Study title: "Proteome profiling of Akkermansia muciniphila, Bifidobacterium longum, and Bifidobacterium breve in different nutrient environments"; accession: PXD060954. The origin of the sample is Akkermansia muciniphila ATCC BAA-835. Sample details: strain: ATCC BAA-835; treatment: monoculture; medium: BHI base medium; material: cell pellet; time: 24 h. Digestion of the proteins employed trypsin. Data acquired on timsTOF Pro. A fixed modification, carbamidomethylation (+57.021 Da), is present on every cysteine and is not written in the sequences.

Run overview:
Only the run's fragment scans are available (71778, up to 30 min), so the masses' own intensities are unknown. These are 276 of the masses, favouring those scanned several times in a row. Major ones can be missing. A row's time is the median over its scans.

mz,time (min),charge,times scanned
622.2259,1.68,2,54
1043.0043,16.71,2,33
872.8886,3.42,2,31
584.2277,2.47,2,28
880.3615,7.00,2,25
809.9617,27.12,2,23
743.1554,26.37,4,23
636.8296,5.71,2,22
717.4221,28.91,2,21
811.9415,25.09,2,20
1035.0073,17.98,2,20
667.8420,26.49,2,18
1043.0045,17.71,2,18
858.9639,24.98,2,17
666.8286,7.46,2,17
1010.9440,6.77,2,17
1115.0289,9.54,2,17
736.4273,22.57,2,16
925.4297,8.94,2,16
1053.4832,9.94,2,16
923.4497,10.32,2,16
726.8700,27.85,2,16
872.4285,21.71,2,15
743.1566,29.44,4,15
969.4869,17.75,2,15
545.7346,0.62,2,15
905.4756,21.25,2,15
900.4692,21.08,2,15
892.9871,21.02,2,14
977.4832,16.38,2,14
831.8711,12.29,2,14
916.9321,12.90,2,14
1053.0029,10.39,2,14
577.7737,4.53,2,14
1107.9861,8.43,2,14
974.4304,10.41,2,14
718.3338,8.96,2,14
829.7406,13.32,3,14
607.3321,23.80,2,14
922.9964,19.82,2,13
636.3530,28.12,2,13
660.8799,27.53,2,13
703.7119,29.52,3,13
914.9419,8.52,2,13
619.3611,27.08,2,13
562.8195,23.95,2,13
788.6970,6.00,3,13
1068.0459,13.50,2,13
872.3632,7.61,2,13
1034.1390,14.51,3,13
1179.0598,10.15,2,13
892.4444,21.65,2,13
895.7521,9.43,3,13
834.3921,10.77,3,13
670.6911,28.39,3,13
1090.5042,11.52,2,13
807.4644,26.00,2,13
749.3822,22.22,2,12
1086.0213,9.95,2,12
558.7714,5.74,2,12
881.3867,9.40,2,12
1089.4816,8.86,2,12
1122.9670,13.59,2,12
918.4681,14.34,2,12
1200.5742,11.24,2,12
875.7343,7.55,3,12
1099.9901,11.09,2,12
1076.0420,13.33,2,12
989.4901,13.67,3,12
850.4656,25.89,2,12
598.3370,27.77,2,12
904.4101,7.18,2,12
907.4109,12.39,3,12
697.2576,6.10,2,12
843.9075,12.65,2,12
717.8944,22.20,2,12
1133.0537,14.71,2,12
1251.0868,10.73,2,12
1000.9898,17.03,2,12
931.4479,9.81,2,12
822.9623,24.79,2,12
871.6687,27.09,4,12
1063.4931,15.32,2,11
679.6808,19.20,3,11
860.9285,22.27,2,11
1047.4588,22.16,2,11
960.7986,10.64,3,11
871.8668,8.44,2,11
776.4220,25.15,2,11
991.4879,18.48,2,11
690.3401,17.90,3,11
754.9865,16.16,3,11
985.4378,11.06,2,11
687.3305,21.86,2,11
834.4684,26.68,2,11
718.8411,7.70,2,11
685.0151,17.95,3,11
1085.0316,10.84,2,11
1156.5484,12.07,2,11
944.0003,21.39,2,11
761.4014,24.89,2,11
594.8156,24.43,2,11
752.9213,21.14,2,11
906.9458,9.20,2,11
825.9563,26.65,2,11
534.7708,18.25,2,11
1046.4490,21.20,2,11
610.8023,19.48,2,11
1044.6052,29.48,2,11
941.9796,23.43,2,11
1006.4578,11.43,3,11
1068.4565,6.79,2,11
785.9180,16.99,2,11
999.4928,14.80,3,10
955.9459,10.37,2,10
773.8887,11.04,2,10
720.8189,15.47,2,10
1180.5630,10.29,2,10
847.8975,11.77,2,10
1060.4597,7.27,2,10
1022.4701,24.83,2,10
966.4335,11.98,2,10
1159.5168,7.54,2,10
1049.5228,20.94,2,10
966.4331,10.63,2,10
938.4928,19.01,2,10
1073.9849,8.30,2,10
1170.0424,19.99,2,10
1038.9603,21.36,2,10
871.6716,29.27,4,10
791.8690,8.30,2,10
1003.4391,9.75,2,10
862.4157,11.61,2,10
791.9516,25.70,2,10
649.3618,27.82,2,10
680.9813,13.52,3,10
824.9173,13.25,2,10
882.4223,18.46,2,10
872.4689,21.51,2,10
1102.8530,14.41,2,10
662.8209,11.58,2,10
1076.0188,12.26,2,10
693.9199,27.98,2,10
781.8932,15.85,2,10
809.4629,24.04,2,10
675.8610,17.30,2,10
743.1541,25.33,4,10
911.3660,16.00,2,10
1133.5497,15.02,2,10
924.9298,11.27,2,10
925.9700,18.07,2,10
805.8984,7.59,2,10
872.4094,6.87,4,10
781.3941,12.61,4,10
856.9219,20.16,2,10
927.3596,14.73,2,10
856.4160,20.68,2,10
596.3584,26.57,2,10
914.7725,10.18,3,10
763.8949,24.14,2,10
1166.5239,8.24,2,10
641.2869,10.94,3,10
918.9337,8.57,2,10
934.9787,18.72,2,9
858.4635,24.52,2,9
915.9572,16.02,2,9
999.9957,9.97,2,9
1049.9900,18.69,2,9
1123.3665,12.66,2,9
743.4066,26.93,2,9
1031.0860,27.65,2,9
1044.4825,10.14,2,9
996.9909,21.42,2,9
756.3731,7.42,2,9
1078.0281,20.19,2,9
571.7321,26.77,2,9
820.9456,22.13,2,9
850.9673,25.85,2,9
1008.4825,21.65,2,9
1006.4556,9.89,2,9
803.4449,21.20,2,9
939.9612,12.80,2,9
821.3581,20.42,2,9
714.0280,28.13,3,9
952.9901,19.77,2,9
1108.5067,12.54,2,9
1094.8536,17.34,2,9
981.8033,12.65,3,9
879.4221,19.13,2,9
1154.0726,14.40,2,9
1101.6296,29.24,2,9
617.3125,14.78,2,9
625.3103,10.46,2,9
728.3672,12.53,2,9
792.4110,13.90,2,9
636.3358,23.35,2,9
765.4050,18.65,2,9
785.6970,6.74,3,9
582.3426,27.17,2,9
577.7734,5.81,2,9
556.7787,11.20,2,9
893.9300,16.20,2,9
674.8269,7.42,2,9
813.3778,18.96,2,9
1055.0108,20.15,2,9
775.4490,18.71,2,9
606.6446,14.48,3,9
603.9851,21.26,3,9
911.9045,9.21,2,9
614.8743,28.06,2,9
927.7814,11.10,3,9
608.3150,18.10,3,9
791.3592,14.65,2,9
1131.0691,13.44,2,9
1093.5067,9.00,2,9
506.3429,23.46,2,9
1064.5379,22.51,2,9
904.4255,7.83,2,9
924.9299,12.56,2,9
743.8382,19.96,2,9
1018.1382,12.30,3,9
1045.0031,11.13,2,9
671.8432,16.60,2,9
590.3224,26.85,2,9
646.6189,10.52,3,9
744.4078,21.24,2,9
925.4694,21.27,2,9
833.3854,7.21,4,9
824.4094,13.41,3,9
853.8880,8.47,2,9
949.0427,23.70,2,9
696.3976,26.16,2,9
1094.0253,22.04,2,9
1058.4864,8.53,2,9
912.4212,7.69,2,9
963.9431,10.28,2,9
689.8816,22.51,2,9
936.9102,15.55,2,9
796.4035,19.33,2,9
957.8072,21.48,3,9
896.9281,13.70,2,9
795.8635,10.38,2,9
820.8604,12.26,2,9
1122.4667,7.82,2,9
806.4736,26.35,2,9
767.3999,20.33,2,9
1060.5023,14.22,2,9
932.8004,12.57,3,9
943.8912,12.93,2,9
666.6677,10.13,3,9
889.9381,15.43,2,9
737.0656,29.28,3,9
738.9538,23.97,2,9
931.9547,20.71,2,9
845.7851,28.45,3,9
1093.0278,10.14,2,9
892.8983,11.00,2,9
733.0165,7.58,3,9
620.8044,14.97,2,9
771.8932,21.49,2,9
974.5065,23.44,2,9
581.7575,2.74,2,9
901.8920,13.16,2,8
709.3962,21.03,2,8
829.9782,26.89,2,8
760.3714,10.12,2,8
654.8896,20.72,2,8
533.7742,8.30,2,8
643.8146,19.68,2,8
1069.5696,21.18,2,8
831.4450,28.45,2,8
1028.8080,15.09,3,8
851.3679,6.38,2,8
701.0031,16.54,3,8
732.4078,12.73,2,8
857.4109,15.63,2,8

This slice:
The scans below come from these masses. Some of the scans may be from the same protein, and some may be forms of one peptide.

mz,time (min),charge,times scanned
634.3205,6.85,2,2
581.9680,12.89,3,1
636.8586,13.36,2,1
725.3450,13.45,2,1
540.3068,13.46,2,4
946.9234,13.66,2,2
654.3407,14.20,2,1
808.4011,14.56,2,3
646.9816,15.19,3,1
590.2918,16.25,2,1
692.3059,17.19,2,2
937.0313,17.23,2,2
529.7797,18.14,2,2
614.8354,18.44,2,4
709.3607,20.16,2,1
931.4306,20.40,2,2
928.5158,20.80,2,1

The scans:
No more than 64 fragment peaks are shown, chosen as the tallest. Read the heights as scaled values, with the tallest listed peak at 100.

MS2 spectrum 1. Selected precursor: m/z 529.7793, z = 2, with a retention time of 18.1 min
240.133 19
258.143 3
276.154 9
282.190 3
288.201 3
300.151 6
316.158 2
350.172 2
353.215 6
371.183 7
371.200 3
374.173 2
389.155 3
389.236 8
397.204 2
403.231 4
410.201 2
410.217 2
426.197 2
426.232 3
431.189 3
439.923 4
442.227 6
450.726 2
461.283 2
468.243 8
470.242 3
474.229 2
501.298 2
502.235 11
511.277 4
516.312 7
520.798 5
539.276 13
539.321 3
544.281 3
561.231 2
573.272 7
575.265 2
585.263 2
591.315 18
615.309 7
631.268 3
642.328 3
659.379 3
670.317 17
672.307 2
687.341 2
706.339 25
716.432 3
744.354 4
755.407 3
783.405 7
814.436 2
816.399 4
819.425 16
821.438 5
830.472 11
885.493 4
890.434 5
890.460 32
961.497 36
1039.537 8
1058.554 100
Ion assignments: {"240.133": "b(3)", "258.143": "y(2)-H2O", "276.154": "y(2)", "300.151": "ALD internal", "353.215": "b(4)", "374.173": "MIE internal", "389.236": "y(3)", "410.217": "y(7)++", "468.243": "b(5)", "539.276": "b(6)", "591.315": "y(5)", "642.328": "a(7)", "670.317": "b(7)", "706.339": "y(6)", "755.407": "a(8)", "783.405": "b(8)", "819.425": "y(7)", "890.460": "y(8)", "961.497": "y(9)", "1058.554": "parent"}
Possible identities: {"PAALDAMIEK": "secure"}

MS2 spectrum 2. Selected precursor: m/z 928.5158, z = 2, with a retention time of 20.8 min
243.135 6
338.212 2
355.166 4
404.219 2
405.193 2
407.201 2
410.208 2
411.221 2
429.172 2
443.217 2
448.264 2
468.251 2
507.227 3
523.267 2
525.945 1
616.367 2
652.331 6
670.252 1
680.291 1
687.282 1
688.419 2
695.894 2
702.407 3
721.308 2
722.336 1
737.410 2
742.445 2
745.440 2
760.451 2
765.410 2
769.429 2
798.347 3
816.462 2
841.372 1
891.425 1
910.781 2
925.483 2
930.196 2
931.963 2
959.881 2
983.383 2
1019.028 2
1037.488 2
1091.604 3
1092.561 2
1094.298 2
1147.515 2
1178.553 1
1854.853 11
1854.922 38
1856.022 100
Ion assignments: {"338.212": "b(3)", "404.219": "y(4)", "616.367": "y(6)", "652.331": "b(6)", "765.410": "b(7)", "816.462": "y(16)++", "1091.604": "y(11)", "1856.022": "parent"}
Possible identities: {"[-17.0265]-QLLEQGIPAHAVIVGEAK": "probable"}

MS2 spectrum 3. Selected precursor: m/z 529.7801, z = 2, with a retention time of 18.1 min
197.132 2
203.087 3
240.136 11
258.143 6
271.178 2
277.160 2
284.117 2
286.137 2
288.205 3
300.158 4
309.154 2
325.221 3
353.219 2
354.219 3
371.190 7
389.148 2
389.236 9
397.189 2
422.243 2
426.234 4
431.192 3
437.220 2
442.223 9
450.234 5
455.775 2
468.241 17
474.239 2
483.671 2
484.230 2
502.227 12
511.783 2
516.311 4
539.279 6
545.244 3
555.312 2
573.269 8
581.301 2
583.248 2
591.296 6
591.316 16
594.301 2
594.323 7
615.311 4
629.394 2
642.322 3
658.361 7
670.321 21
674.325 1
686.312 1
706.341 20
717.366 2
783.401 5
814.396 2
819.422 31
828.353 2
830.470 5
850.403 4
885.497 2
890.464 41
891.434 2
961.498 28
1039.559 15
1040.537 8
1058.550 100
The same precursor as scan 1 and at about the same time. The peaks in common include scan 1's b(7), b(8), y(3), y(5), y(6), y(7), y(8) and y(9).
Ion assignments: {"240.136": "b(3)", "258.143": "y(2)-H2O", "325.221": "a(4)", "353.219": "b(4)", "371.190": "AALD internal", "389.236": "y(3)", "431.192": "LDAM internal", "437.220": "y(8)-NH3++", "450.234": "b(5)-H2O", "468.241": "b(5)", "539.279": "b(6)", "591.316": "y(5)", "642.322": "a(7)", "670.321": "b(7)", "706.341": "y(6)", "783.401": "b(8)", "819.422": "y(7)", "890.464": "y(8)", "961.498": "y(9)", "1058.550": "parent"}
Possible identities: {"PAALDAMIEK": "secure"}

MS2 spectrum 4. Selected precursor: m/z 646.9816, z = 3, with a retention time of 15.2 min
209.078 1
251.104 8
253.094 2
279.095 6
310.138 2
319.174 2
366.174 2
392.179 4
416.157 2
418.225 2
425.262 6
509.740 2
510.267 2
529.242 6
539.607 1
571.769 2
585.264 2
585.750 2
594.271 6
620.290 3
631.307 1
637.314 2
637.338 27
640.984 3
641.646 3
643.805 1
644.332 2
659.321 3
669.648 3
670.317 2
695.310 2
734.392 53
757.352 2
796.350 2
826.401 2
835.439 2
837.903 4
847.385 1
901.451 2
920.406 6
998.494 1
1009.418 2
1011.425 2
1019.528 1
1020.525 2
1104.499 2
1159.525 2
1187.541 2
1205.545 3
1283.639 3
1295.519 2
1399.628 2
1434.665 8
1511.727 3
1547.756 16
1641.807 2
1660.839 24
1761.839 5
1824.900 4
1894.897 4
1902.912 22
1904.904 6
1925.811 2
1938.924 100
Ion assignments: {"251.104": "a(2)", "253.094": "DH internal", "279.095": "b(2)", "310.138": "PPD internal", "319.174": "y(5)++", "366.174": "LDH internal", "392.179": "b(3)", "416.157": "DHY internal", "418.225": "y(7)++", "425.262": "y(3)", "510.267": "y(9)++", "529.242": "LDHY internal", "594.271": "b(10)-H2O++", "620.290": "b(5)", "637.338": "y(5)", "640.984": "parent-H2O+++", "734.392": "y(6)", "757.352": "b(6)", "835.439": "y(7)", "920.406": "b(7)", "1019.528": "y(9)", "1104.499": "b(9)", "1187.541": "b(10)-H2O", "1205.545": "b(10)", "1399.628": "b(12)", "1434.665": "y(12)", "1547.756": "y(13)", "1660.839": "y(14)", "1938.924": "parent"}
Possible identities: {"DYILDHYPSTPPDHIR": "secure"}

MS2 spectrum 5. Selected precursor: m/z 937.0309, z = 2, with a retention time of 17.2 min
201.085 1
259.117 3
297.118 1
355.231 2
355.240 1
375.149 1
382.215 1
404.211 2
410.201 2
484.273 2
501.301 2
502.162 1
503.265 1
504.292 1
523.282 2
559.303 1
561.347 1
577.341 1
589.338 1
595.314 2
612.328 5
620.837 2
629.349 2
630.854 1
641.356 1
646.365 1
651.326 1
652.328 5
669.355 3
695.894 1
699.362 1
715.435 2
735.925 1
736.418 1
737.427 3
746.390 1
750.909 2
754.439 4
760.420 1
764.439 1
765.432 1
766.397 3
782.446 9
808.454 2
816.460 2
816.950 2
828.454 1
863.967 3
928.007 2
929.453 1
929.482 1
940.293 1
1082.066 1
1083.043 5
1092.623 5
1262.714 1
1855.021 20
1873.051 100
Against scan 2, this peptide measures about 17.03 Da heavier. Shared peaks include scan 2's y(4) and y(16)++. Moved by the same mass: scan 2's b(6) to 669.355, b(7) to 782.446.
Ion assignments: {"355.231": "b(3)", "404.211": "y(4)", "484.273": "b(4)", "595.314": "b(5)-NH3", "612.328": "b(5)", "620.837": "b(12)-NH3++", "629.349": "b(12)++", "641.356": "a(6)", "652.328": "b(6)-NH3", "669.355": "b(6)", "715.435": "y(7)", "750.909": "y(15)-H2O++", "754.439": "a(7)", "764.439": "b(7)-H2O", "782.446": "b(7)", "816.460": "y(16)++", "828.454": "b(16)++", "863.967": "b(17)++", "928.007": "parent-H2O++", "1873.051": "parent"}
Possible identities: {"QLLEQGIPAHAVIVGEAK": "secure"}

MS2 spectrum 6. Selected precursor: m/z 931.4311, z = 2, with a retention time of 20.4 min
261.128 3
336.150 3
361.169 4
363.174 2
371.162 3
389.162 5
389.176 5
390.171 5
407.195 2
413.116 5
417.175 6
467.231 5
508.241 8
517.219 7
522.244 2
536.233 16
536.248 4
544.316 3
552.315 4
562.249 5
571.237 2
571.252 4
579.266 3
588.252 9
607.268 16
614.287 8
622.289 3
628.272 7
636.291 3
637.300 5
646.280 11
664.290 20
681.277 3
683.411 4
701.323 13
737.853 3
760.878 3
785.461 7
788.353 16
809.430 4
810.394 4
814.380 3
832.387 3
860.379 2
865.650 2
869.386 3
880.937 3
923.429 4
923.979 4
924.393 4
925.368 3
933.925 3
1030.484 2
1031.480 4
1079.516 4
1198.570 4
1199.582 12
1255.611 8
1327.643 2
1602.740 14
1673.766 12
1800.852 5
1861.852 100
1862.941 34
Ion assignments: {"361.169": "a(4)", "371.162": "b(4)-H2O", "389.162": "b(4)", "467.231": "y(3)", "508.241": "a(5)", "536.233": "b(5)", "607.268": "b(6)", "614.287": "y(4)", "646.280": "b(7)-H2O", "664.290": "b(7)", "701.323": "y(5)", "788.353": "y(6)", "814.380": "b(9)-H2O", "832.387": "b(9)", "1030.484": "y(8)", "1198.570": "y(10)", "1255.611": "y(11)", "1602.740": "y(14)", "1673.766": "y(15)", "1861.852": "parent"}
Possible identities: {"STAEFAGPAELSSFYER": "secure"}

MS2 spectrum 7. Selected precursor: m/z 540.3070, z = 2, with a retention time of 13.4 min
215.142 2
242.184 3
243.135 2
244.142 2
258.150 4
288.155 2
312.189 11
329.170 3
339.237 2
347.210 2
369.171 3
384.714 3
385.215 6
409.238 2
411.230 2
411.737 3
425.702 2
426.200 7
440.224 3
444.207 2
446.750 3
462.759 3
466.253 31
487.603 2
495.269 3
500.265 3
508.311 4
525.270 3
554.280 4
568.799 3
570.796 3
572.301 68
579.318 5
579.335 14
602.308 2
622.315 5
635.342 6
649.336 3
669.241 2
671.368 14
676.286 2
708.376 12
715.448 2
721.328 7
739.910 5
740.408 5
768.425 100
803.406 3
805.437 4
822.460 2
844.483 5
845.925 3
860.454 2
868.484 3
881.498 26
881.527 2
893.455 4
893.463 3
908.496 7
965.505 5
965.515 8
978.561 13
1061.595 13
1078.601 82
Ion assignments: {"312.189": "b(3)", "384.714": "y(7)++", "409.238": "b(4)", "508.311": "b(5)", "554.280": "y(5)-H2O", "572.301": "y(5)", "622.315": "PVPEAQ internal", "671.368": "y(6)", "768.425": "y(7)", "805.437": "b(8)", "881.498": "y(8)", "978.561": "y(9)"}
Possible identities: {"TPLPVPEAQK": "secure"}
Probable co-eluting peptide: LGSLELPHGR (2+, m/z 539.80): y(4) 466.253, b(5) 500.265, y(5) 579.335, y(6) 708.376, y(9) 965.515

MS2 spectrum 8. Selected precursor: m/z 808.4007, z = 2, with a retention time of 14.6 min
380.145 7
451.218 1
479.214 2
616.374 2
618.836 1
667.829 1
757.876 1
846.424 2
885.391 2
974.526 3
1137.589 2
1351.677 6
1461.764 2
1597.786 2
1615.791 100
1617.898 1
Ion assignments: {"380.145": "b(3)", "451.218": "a(4)", "479.214": "b(4)", "616.374": "y(5)", "618.836": "y(10)++", "667.829": "y(11)-NH3++", "757.876": "y(12)++", "846.424": "y(7)", "885.391": "b(7)", "974.526": "y(8)", "1137.589": "y(9)", "1351.677": "y(11)", "1615.791": "parent"}
Possible identities: {"TYDVYKDDTLLNR": "secure"}

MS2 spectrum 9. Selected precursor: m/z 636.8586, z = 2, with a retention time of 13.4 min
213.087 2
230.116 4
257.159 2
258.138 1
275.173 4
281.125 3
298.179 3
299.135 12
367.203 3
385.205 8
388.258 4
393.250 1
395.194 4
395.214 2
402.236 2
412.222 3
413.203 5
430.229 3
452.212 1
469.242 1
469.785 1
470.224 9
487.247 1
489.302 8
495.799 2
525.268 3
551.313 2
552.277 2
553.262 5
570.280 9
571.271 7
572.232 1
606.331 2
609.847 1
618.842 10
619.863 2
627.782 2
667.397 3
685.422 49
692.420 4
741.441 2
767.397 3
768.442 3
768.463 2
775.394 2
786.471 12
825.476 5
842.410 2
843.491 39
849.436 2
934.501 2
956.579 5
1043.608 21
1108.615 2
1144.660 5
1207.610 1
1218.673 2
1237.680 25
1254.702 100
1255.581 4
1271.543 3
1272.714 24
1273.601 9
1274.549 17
Ion assignments: {"213.087": "b(2)-NH3", "230.116": "b(2)", "257.159": "y(2)-H2O", "275.173": "y(2)", "299.135": "b(3)-H2O", "388.258": "y(3)", "402.236": "a(4)", "412.222": "b(4)-H2O", "413.203": "b(4)-NH3", "430.229": "b(4)", "469.242": "b(5)-H2O", "469.785": "y(9)-H2O++", "470.224": "b(5)-NH3", "487.247": "b(5)", "489.302": "y(4)", "570.280": "b(6)-H2O", "571.271": "b(6)-NH3", "685.422": "y(6)", "767.397": "b(8)-NH3", "768.463": "y(7)-H2O", "786.471": "y(7)", "825.476": "y(8)-H2O", "843.491": "y(8)", "956.579": "y(9)", "1043.608": "y(10)", "1108.615": "b(11)-H2O", "1144.660": "y(11)", "1272.714": "parent"}
Possible identities: {"QTSIGTPVTIQK": "secure"}

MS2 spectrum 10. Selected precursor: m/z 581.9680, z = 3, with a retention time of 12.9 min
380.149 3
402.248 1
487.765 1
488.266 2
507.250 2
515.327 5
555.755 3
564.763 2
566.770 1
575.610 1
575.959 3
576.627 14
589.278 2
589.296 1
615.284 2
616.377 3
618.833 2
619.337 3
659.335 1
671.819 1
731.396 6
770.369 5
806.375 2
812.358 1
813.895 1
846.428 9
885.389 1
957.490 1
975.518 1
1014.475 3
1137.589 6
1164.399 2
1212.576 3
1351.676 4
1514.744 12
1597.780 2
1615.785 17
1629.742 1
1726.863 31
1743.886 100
Compared with scan 8, this peptide measures about 128.10 Da heavier. Shared peaks include that scan's y(5), y(7), y(9), y(10)++ and y(11).
Ion assignments: {"402.248": "y(3)", "487.765": "y(8)++", "507.250": "b(8)++", "515.327": "y(4)", "555.755": "b(9)-H2O++", "564.763": "b(9)++", "575.959": "parent-H2O+++", "589.296": "b(5)-H2O", "615.284": "b(10)++", "616.377": "y(5)", "618.833": "y(10)++", "619.337": "y(10)++ iso1", "671.819": "b(11)++", "731.396": "y(6)", "770.369": "b(6)", "846.428": "y(7)", "957.490": "y(8)-NH3", "1137.589": "y(9)", "1351.676": "y(11)", "1514.744": "y(12)", "1597.780": "y(13)-H2O", "1615.785": "y(13)", "1743.886": "parent"}
Possible identities: {"KTYDVYKDDTLLNR": "secure"}

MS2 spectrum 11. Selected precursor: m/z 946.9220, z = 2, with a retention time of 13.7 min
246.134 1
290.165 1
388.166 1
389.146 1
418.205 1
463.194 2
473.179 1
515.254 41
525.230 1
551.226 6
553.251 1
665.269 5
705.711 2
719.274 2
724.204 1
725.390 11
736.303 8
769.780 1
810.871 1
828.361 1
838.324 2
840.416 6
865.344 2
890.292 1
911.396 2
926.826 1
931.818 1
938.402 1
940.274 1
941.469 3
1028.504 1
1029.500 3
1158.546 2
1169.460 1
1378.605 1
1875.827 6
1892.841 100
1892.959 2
Ion assignments: {"388.166": "b(3)", "418.205": "y(4)", "463.194": "NYNA internal", "515.254": "y(5)", "551.226": "b(4)", "665.269": "b(5)", "719.274": "b(6)-NH3", "725.390": "y(7)", "736.303": "b(6)", "840.416": "y(8)", "865.344": "b(7)", "938.402": "parent-NH3++", "941.469": "y(9)", "1028.504": "y(10)", "1378.605": "b(12)", "1892.841": "parent"}
Possible identities: {"CINYNAESTDPIPEGGR": "secure"}

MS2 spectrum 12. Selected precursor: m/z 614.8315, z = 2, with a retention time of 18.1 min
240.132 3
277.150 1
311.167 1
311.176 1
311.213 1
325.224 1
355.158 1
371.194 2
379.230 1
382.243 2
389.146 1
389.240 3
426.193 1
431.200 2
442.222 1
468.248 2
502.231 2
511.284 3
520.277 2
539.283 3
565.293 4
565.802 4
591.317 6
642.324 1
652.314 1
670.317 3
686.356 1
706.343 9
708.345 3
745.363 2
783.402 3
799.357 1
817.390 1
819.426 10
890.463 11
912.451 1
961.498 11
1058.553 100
Against scan 3, the neutral mass is about 170.10 Da heavier. Shared peaks include that scan's y(3), y(5), y(6), y(7), y(8) and y(9).
Ion assignments: {"240.132": "APA internal", "371.194": "AALD internal", "389.240": "y(3)", "468.248": "PAALD internal", "520.277": "y(4)", "539.283": "PAALDA internal", "565.293": "y(11)++", "591.317": "y(5)", "706.343": "y(6)", "819.426": "y(7)", "890.463": "y(8)", "961.498": "y(9)", "1058.553": "y(10)"}
Possible identities: {"VAPAALDAMIEK": "secure"}

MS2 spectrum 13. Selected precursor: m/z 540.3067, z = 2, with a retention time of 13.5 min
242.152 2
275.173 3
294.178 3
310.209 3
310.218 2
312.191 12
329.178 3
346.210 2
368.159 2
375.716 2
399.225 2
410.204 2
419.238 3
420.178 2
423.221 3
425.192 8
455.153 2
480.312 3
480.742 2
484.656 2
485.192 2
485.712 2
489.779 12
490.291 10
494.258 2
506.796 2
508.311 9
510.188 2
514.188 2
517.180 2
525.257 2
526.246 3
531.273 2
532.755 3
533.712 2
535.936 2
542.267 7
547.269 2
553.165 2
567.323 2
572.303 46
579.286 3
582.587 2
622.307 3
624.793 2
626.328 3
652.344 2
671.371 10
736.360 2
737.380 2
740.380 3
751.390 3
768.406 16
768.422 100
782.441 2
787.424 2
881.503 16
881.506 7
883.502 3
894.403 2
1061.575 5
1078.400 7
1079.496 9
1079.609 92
The same precursor as scan 7 and at about the same time. Shared peaks include that scan's b(3), b(5), y(5), y(6), y(7) and y(8).
Ion assignments: {"275.173": "y(2)", "294.178": "b(3)-H2O", "310.209": "LPV internal", "312.191": "b(3)", "329.178": "y(3)-NH3", "346.210": "y(3)", "423.221": "PVPE internal", "489.779": "y(9)++", "494.258": "PVPEA internal", "508.311": "b(5)", "572.303": "y(5)", "671.371": "y(6)", "751.390": "y(7)-NH3", "768.422": "y(7)", "881.506": "y(8)", "1079.609": "parent"}
Possible identities: {"TPLPVPEAQK": "secure"}

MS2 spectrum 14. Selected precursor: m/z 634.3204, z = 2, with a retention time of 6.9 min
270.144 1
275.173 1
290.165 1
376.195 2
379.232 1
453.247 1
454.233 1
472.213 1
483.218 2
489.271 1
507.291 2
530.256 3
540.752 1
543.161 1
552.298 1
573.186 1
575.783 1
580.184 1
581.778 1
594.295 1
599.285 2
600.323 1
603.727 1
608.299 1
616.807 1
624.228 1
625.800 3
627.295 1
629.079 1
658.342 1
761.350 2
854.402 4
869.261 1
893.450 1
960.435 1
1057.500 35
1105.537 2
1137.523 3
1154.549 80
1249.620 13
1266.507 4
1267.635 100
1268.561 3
Ion assignments: {"376.195": "y(4)", "379.232": "b(4)", "472.213": "y(9)-NH3++", "507.291": "b(5)", "761.350": "y(7)", "1057.500": "y(10)", "1137.523": "y(11)-NH3", "1154.549": "y(11)", "1267.635": "parent"}
Possible identities: {"IPPAQQQESGGR": "secure"}

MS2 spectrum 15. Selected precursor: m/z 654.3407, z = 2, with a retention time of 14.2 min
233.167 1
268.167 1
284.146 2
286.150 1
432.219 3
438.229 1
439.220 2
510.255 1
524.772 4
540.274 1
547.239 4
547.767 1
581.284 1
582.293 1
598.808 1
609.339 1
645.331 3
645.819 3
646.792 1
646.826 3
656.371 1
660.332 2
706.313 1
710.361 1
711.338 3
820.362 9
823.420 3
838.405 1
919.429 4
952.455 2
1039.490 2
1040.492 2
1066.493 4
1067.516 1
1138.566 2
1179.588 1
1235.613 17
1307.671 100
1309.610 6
Ion assignments: {"286.150": "y(2)-NH3", "432.219": "y(3)", "547.239": "y(4)", "581.284": "y(9)-H2O++", "645.331": "parent-H2O++", "660.332": "y(5)", "820.362": "y(6)", "919.429": "y(7)", "1066.493": "y(8)", "1179.588": "y(9)", "1307.671": "parent"}
Possible identities: {"KIFVCLDEQR": "secure"}

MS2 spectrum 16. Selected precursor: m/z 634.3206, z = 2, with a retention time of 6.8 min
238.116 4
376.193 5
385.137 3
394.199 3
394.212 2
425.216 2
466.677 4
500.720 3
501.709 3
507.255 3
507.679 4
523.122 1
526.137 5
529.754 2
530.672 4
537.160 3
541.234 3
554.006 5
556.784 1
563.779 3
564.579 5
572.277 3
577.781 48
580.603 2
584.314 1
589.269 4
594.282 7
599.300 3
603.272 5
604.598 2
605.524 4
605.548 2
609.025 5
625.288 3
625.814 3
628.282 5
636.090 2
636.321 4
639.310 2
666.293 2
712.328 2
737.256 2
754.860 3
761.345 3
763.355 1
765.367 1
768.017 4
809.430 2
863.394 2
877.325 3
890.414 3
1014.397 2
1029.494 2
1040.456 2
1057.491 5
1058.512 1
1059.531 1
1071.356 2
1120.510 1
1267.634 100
The same precursor as scan 14 and at about the same time. The peaks in common include that scan's y(4), y(7) and y(10).
Ion assignments: {"376.193": "y(4)", "394.212": "PPAQ internal", "425.216": "PAQQ internal", "577.781": "y(11)++", "625.814": "parent-NH3++", "761.345": "y(7)", "1040.456": "y(10)-NH3", "1057.491": "y(10)", "1267.634": "parent"}
Possible identities: {"IPPAQQQESGGR": "probable"}

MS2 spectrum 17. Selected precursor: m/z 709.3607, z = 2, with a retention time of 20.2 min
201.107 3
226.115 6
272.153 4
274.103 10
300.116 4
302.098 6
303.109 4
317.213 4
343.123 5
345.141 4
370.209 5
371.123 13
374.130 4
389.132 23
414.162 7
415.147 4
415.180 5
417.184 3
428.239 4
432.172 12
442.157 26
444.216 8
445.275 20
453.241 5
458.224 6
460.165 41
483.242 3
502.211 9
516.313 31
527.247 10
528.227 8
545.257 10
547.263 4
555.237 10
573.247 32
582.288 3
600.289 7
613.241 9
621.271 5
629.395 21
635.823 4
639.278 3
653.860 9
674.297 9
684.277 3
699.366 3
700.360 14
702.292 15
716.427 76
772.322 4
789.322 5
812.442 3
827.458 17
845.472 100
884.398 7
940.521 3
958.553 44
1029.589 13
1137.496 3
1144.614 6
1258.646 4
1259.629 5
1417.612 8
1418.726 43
Ion assignments: {"302.098": "GED internal", "345.141": "b(4)", "415.180": "GEDI internal", "432.172": "a(5)", "442.157": "b(5)-H2O", "460.165": "b(5)", "516.313": "y(4)", "545.257": "a(6)", "555.237": "b(6)-H2O", "573.247": "b(6)", "674.297": "a(7)", "684.277": "b(7)-H2O", "700.360": "parent-H2O++", "702.292": "b(7)", "716.427": "y(6)", "827.458": "y(7)-H2O", "845.472": "y(7)", "884.398": "b(9)-H2O", "958.553": "y(8)", "1259.629": "y(11)"}
Possible identities: {"GTGEDIEVTLVER": "favoured"}

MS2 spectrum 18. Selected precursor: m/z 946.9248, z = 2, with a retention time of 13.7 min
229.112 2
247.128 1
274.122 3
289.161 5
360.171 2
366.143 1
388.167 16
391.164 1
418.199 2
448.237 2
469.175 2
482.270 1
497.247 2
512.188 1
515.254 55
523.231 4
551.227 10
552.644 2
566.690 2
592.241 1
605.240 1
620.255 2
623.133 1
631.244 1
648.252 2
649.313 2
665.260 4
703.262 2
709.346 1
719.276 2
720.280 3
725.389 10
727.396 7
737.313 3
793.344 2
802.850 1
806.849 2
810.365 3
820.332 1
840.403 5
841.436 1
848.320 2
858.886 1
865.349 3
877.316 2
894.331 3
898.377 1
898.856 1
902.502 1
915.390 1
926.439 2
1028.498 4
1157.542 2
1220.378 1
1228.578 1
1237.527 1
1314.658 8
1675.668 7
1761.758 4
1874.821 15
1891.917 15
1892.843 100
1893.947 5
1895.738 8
The same precursor as scan 11 and at about the same time. Shared peaks include that scan's b(3), b(4), b(7), y(4), y(5), y(7) and y(10).
Ion assignments: {"274.122": "b(2)", "289.161": "y(3)", "360.171": "a(3)", "388.167": "b(3)", "418.199": "y(4)", "497.247": "y(5)-H2O", "515.254": "y(5)", "523.231": "a(4)", "551.227": "b(4)", "719.276": "b(6)-NH3", "725.389": "y(7)", "810.365": "y(15)++", "848.320": "b(7)-NH3", "865.349": "b(7)", "1028.498": "y(10)", "1157.542": "y(11)", "1228.578": "y(12)", "1892.843": "parent"}
Possible identities: {"CINYNAESTDPIPEGGR": "secure"}

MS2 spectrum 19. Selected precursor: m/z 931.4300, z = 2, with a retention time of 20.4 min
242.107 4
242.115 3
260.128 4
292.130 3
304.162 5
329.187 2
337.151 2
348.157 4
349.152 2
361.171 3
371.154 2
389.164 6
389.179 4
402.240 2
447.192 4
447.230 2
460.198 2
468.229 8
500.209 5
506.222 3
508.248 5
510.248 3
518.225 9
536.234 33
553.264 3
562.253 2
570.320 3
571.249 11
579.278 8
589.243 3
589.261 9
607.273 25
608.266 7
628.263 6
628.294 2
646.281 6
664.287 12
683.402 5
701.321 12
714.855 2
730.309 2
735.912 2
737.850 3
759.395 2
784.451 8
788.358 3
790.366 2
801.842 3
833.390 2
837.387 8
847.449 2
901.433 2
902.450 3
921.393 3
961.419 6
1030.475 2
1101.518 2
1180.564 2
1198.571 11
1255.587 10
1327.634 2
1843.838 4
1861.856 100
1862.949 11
The same precursor as scan 6 and at about the same time. Shared peaks include that scan's b(5), b(6), b(7), y(5), y(6), y(8), y(10) and y(11).
Ion assignments: {"242.115": "b(3)-H2O", "260.128": "b(3)", "304.162": "y(2)", "361.171": "a(4)", "371.154": "b(4)-H2O", "389.164": "b(4)", "518.225": "b(5)-H2O", "536.234": "b(5)", "589.261": "b(6)-H2O", "607.273": "b(6)", "628.294": "y(11)++", "646.281": "b(7)-H2O", "664.287": "b(7)", "701.321": "y(5)", "788.358": "y(6)", "837.387": "y(15)++", "901.433": "y(7)", "961.419": "b(10)", "1030.475": "y(8)", "1101.518": "y(9)", "1180.564": "y(10)-H2O", "1198.571": "y(10)", "1255.587": "y(11)", "1861.856": "parent"}
Possible identities: {"STAEFAGPAELSSFYER": "secure"}

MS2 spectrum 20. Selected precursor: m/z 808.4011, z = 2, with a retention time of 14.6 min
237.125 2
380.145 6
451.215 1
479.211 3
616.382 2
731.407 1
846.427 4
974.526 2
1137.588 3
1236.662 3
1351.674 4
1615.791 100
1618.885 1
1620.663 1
The same precursor as scan 8 and at about the same time. Shared peaks include scan 8's b(3), b(4), y(5), y(7), y(8), y(9) and y(11).
Ion assignments: {"237.125": "a(2)", "380.145": "b(3)", "451.215": "a(4)", "479.211": "b(4)", "616.382": "y(5)", "731.407": "y(6)", "846.427": "y(7)", "974.526": "y(8)", "1137.588": "y(9)", "1236.662": "y(10)", "1351.674": "y(11)", "1615.791": "parent"}
Possible identities: {"TYDVYKDDTLLNR": "secure"}

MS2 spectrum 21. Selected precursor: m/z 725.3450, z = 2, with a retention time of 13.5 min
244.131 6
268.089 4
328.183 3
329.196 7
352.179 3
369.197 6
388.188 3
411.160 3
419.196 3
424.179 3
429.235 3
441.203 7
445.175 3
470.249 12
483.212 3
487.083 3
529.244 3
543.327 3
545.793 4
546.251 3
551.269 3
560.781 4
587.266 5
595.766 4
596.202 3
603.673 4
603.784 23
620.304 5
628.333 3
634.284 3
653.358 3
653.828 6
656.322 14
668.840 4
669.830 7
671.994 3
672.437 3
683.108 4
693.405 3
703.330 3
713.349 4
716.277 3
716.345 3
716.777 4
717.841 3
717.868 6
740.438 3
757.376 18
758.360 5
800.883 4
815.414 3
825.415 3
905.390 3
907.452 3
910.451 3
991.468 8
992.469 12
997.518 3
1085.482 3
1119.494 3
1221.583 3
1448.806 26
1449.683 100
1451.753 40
Ion assignments: {"244.131": "b(3)", "352.179": "y(3)-NH3", "369.197": "y(3)", "441.203": "b(5)-H2O", "470.249": "y(4)", "546.251": "b(6)", "551.269": "y(9)-H2O++", "603.784": "y(10)++", "656.322": "y(5)", "716.345": "parent-H2O++", "757.376": "y(6)", "991.468": "y(8)", "1449.683": "parent"}
Possible identities: {"SGVSQSFTWTGHR": "secure"}

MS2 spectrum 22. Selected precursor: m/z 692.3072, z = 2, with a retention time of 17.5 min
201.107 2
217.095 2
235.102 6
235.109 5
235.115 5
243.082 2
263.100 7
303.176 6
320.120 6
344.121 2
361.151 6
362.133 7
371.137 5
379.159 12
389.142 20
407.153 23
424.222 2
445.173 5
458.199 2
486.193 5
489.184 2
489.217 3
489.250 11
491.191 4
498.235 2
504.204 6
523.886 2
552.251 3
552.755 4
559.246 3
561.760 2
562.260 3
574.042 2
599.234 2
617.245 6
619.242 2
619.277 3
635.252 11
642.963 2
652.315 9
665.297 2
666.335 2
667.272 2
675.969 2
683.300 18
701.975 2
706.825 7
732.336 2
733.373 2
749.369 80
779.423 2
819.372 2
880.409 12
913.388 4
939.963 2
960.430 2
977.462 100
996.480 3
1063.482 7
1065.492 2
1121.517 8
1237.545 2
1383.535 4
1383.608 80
Ion assignments: {"235.109": "a(2)", "263.100": "b(2)", "303.176": "y(2)", "320.120": "b(3)", "379.159": "a(4)", "389.142": "b(4)-H2O", "407.153": "b(4)", "486.193": "b(5)-H2O", "489.250": "y(3)", "504.204": "b(5)", "552.251": "y(9)-H2O++", "552.755": "y(9)-NH3++", "635.252": "b(6)", "652.315": "y(4)", "683.300": "parent-H2O++", "732.336": "y(5)-NH3", "749.369": "y(5)", "880.409": "y(6)", "960.430": "y(7)-NH3", "977.462": "y(7)", "1121.517": "y(9)", "1383.608": "parent"}
Possible identities: {"FDGSPMPYWQR": "secure"}

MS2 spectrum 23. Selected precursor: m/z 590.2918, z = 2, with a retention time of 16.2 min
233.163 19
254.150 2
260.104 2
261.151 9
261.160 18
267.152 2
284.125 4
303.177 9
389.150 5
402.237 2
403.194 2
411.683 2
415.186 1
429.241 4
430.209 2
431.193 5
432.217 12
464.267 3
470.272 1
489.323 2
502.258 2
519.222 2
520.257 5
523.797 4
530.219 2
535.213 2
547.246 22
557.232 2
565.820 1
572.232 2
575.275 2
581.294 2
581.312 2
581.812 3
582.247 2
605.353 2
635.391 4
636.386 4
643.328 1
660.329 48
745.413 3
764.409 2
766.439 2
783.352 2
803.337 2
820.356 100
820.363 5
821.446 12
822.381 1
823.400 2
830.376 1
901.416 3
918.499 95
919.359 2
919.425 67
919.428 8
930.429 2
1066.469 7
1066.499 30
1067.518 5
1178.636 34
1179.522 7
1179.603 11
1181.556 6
Against scan 15, the neutral mass is about 128.10 Da lighter. The peaks in common include that scan's y(3), y(4), y(5), y(6), y(7) and y(8).
Ion assignments: {"233.163": "a(2)", "261.160": "b(2)", "303.177": "y(2)", "389.150": "CLD internal", "432.217": "y(3)", "520.257": "b(4)", "530.219": "y(4)-NH3", "547.246": "y(4)", "581.294": "parent-H2O++", "660.329": "y(5)", "803.337": "y(6)-NH3", "820.363": "y(6)", "901.416": "y(7)-H2O", "919.428": "y(7)", "1066.499": "y(8)"}
Possible identities: {"IFVCLDEQR": "secure"}

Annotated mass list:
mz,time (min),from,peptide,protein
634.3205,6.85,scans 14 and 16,IPPAQQQESGGR,ErfK/YbiS/YcfS/YnhG family protein (B2UQB8)
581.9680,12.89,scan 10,KTYDVYKDDTLLNR,ErfK/YbiS/YcfS/YnhG family protein (B2UQB8)
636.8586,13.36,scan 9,QTSIGTPVTIQK,ErfK/YbiS/YcfS/YnhG family protein (B2UQB8)
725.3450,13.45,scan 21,SGVSQSFTWTGHR,Glycosyl transferase group 1 (B2UNG8)
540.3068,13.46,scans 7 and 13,TPLPVPEAQK,ErfK/YbiS/YcfS/YnhG family protein (B2UQB8)
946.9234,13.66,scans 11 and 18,CINYNAESTDPIPEGGR,ErfK/YbiS/YcfS/YnhG family protein (B2UQB8)
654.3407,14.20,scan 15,KIFVCLDEQR,ErfK/YbiS/YcfS/YnhG family protein (B2UQB8)
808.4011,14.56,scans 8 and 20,TYDVYKDDTLLNR,ErfK/YbiS/YcfS/YnhG family protein (B2UQB8)
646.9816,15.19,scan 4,DYILDHYPSTPPDHIR,Glycosyl transferase group 1 (B2UNG8)
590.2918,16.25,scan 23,IFVCLDEQR,ErfK/YbiS/YcfS/YnhG family protein (B2UQB8)
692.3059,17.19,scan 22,FDGSPMPYWQR,ErfK/YbiS/YcfS/YnhG family protein (B2UQB8)
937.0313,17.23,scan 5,QLLEQGIPAHAVIVGEAK,Glycosyl transferase group 1 (B2UNG8)
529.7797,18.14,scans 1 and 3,PAALDAMIEK,ABC transporter related (B2UMW8)
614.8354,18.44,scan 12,VAPAALDAMIEK,ABC transporter related (B2UMW8)
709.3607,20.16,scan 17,GTGEDIEVTLVER (uncertain),-
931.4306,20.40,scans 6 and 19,STAEFAGPAELSSFYER,ABC transporter related (B2UMW8)
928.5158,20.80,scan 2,[-17.0265]-QLLEQGIPAHAVIVGEAK,Glycosyl transferase group 1 (B2UNG8)

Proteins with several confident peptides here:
- Scans 1, 3, 6, 12 and 19: 3 peptides of ABC transporter related (Amuc_0335, B2UMW8). These scans cover residues 119-130 and 226-242 of its 248 residues.
- Scans 2, 4, 5 and 21: 3 peptides of Glycosyl transferase group 1 (Amuc_0442, B2UNG8). These scans cover residues 142-157, 216-233 and 250-262 of its 370 residues.
- Scans 7, 8, 9, 10, 11, 13, 14, 15, 16, 18, 20, 22 and 23: 9 peptides of ErfK/YbiS/YcfS/YnhG family protein (Amuc_0820, B2UQB8). These scans cover residues 63-76, 83-92, 145-172 and 208-241 of its 243 residues.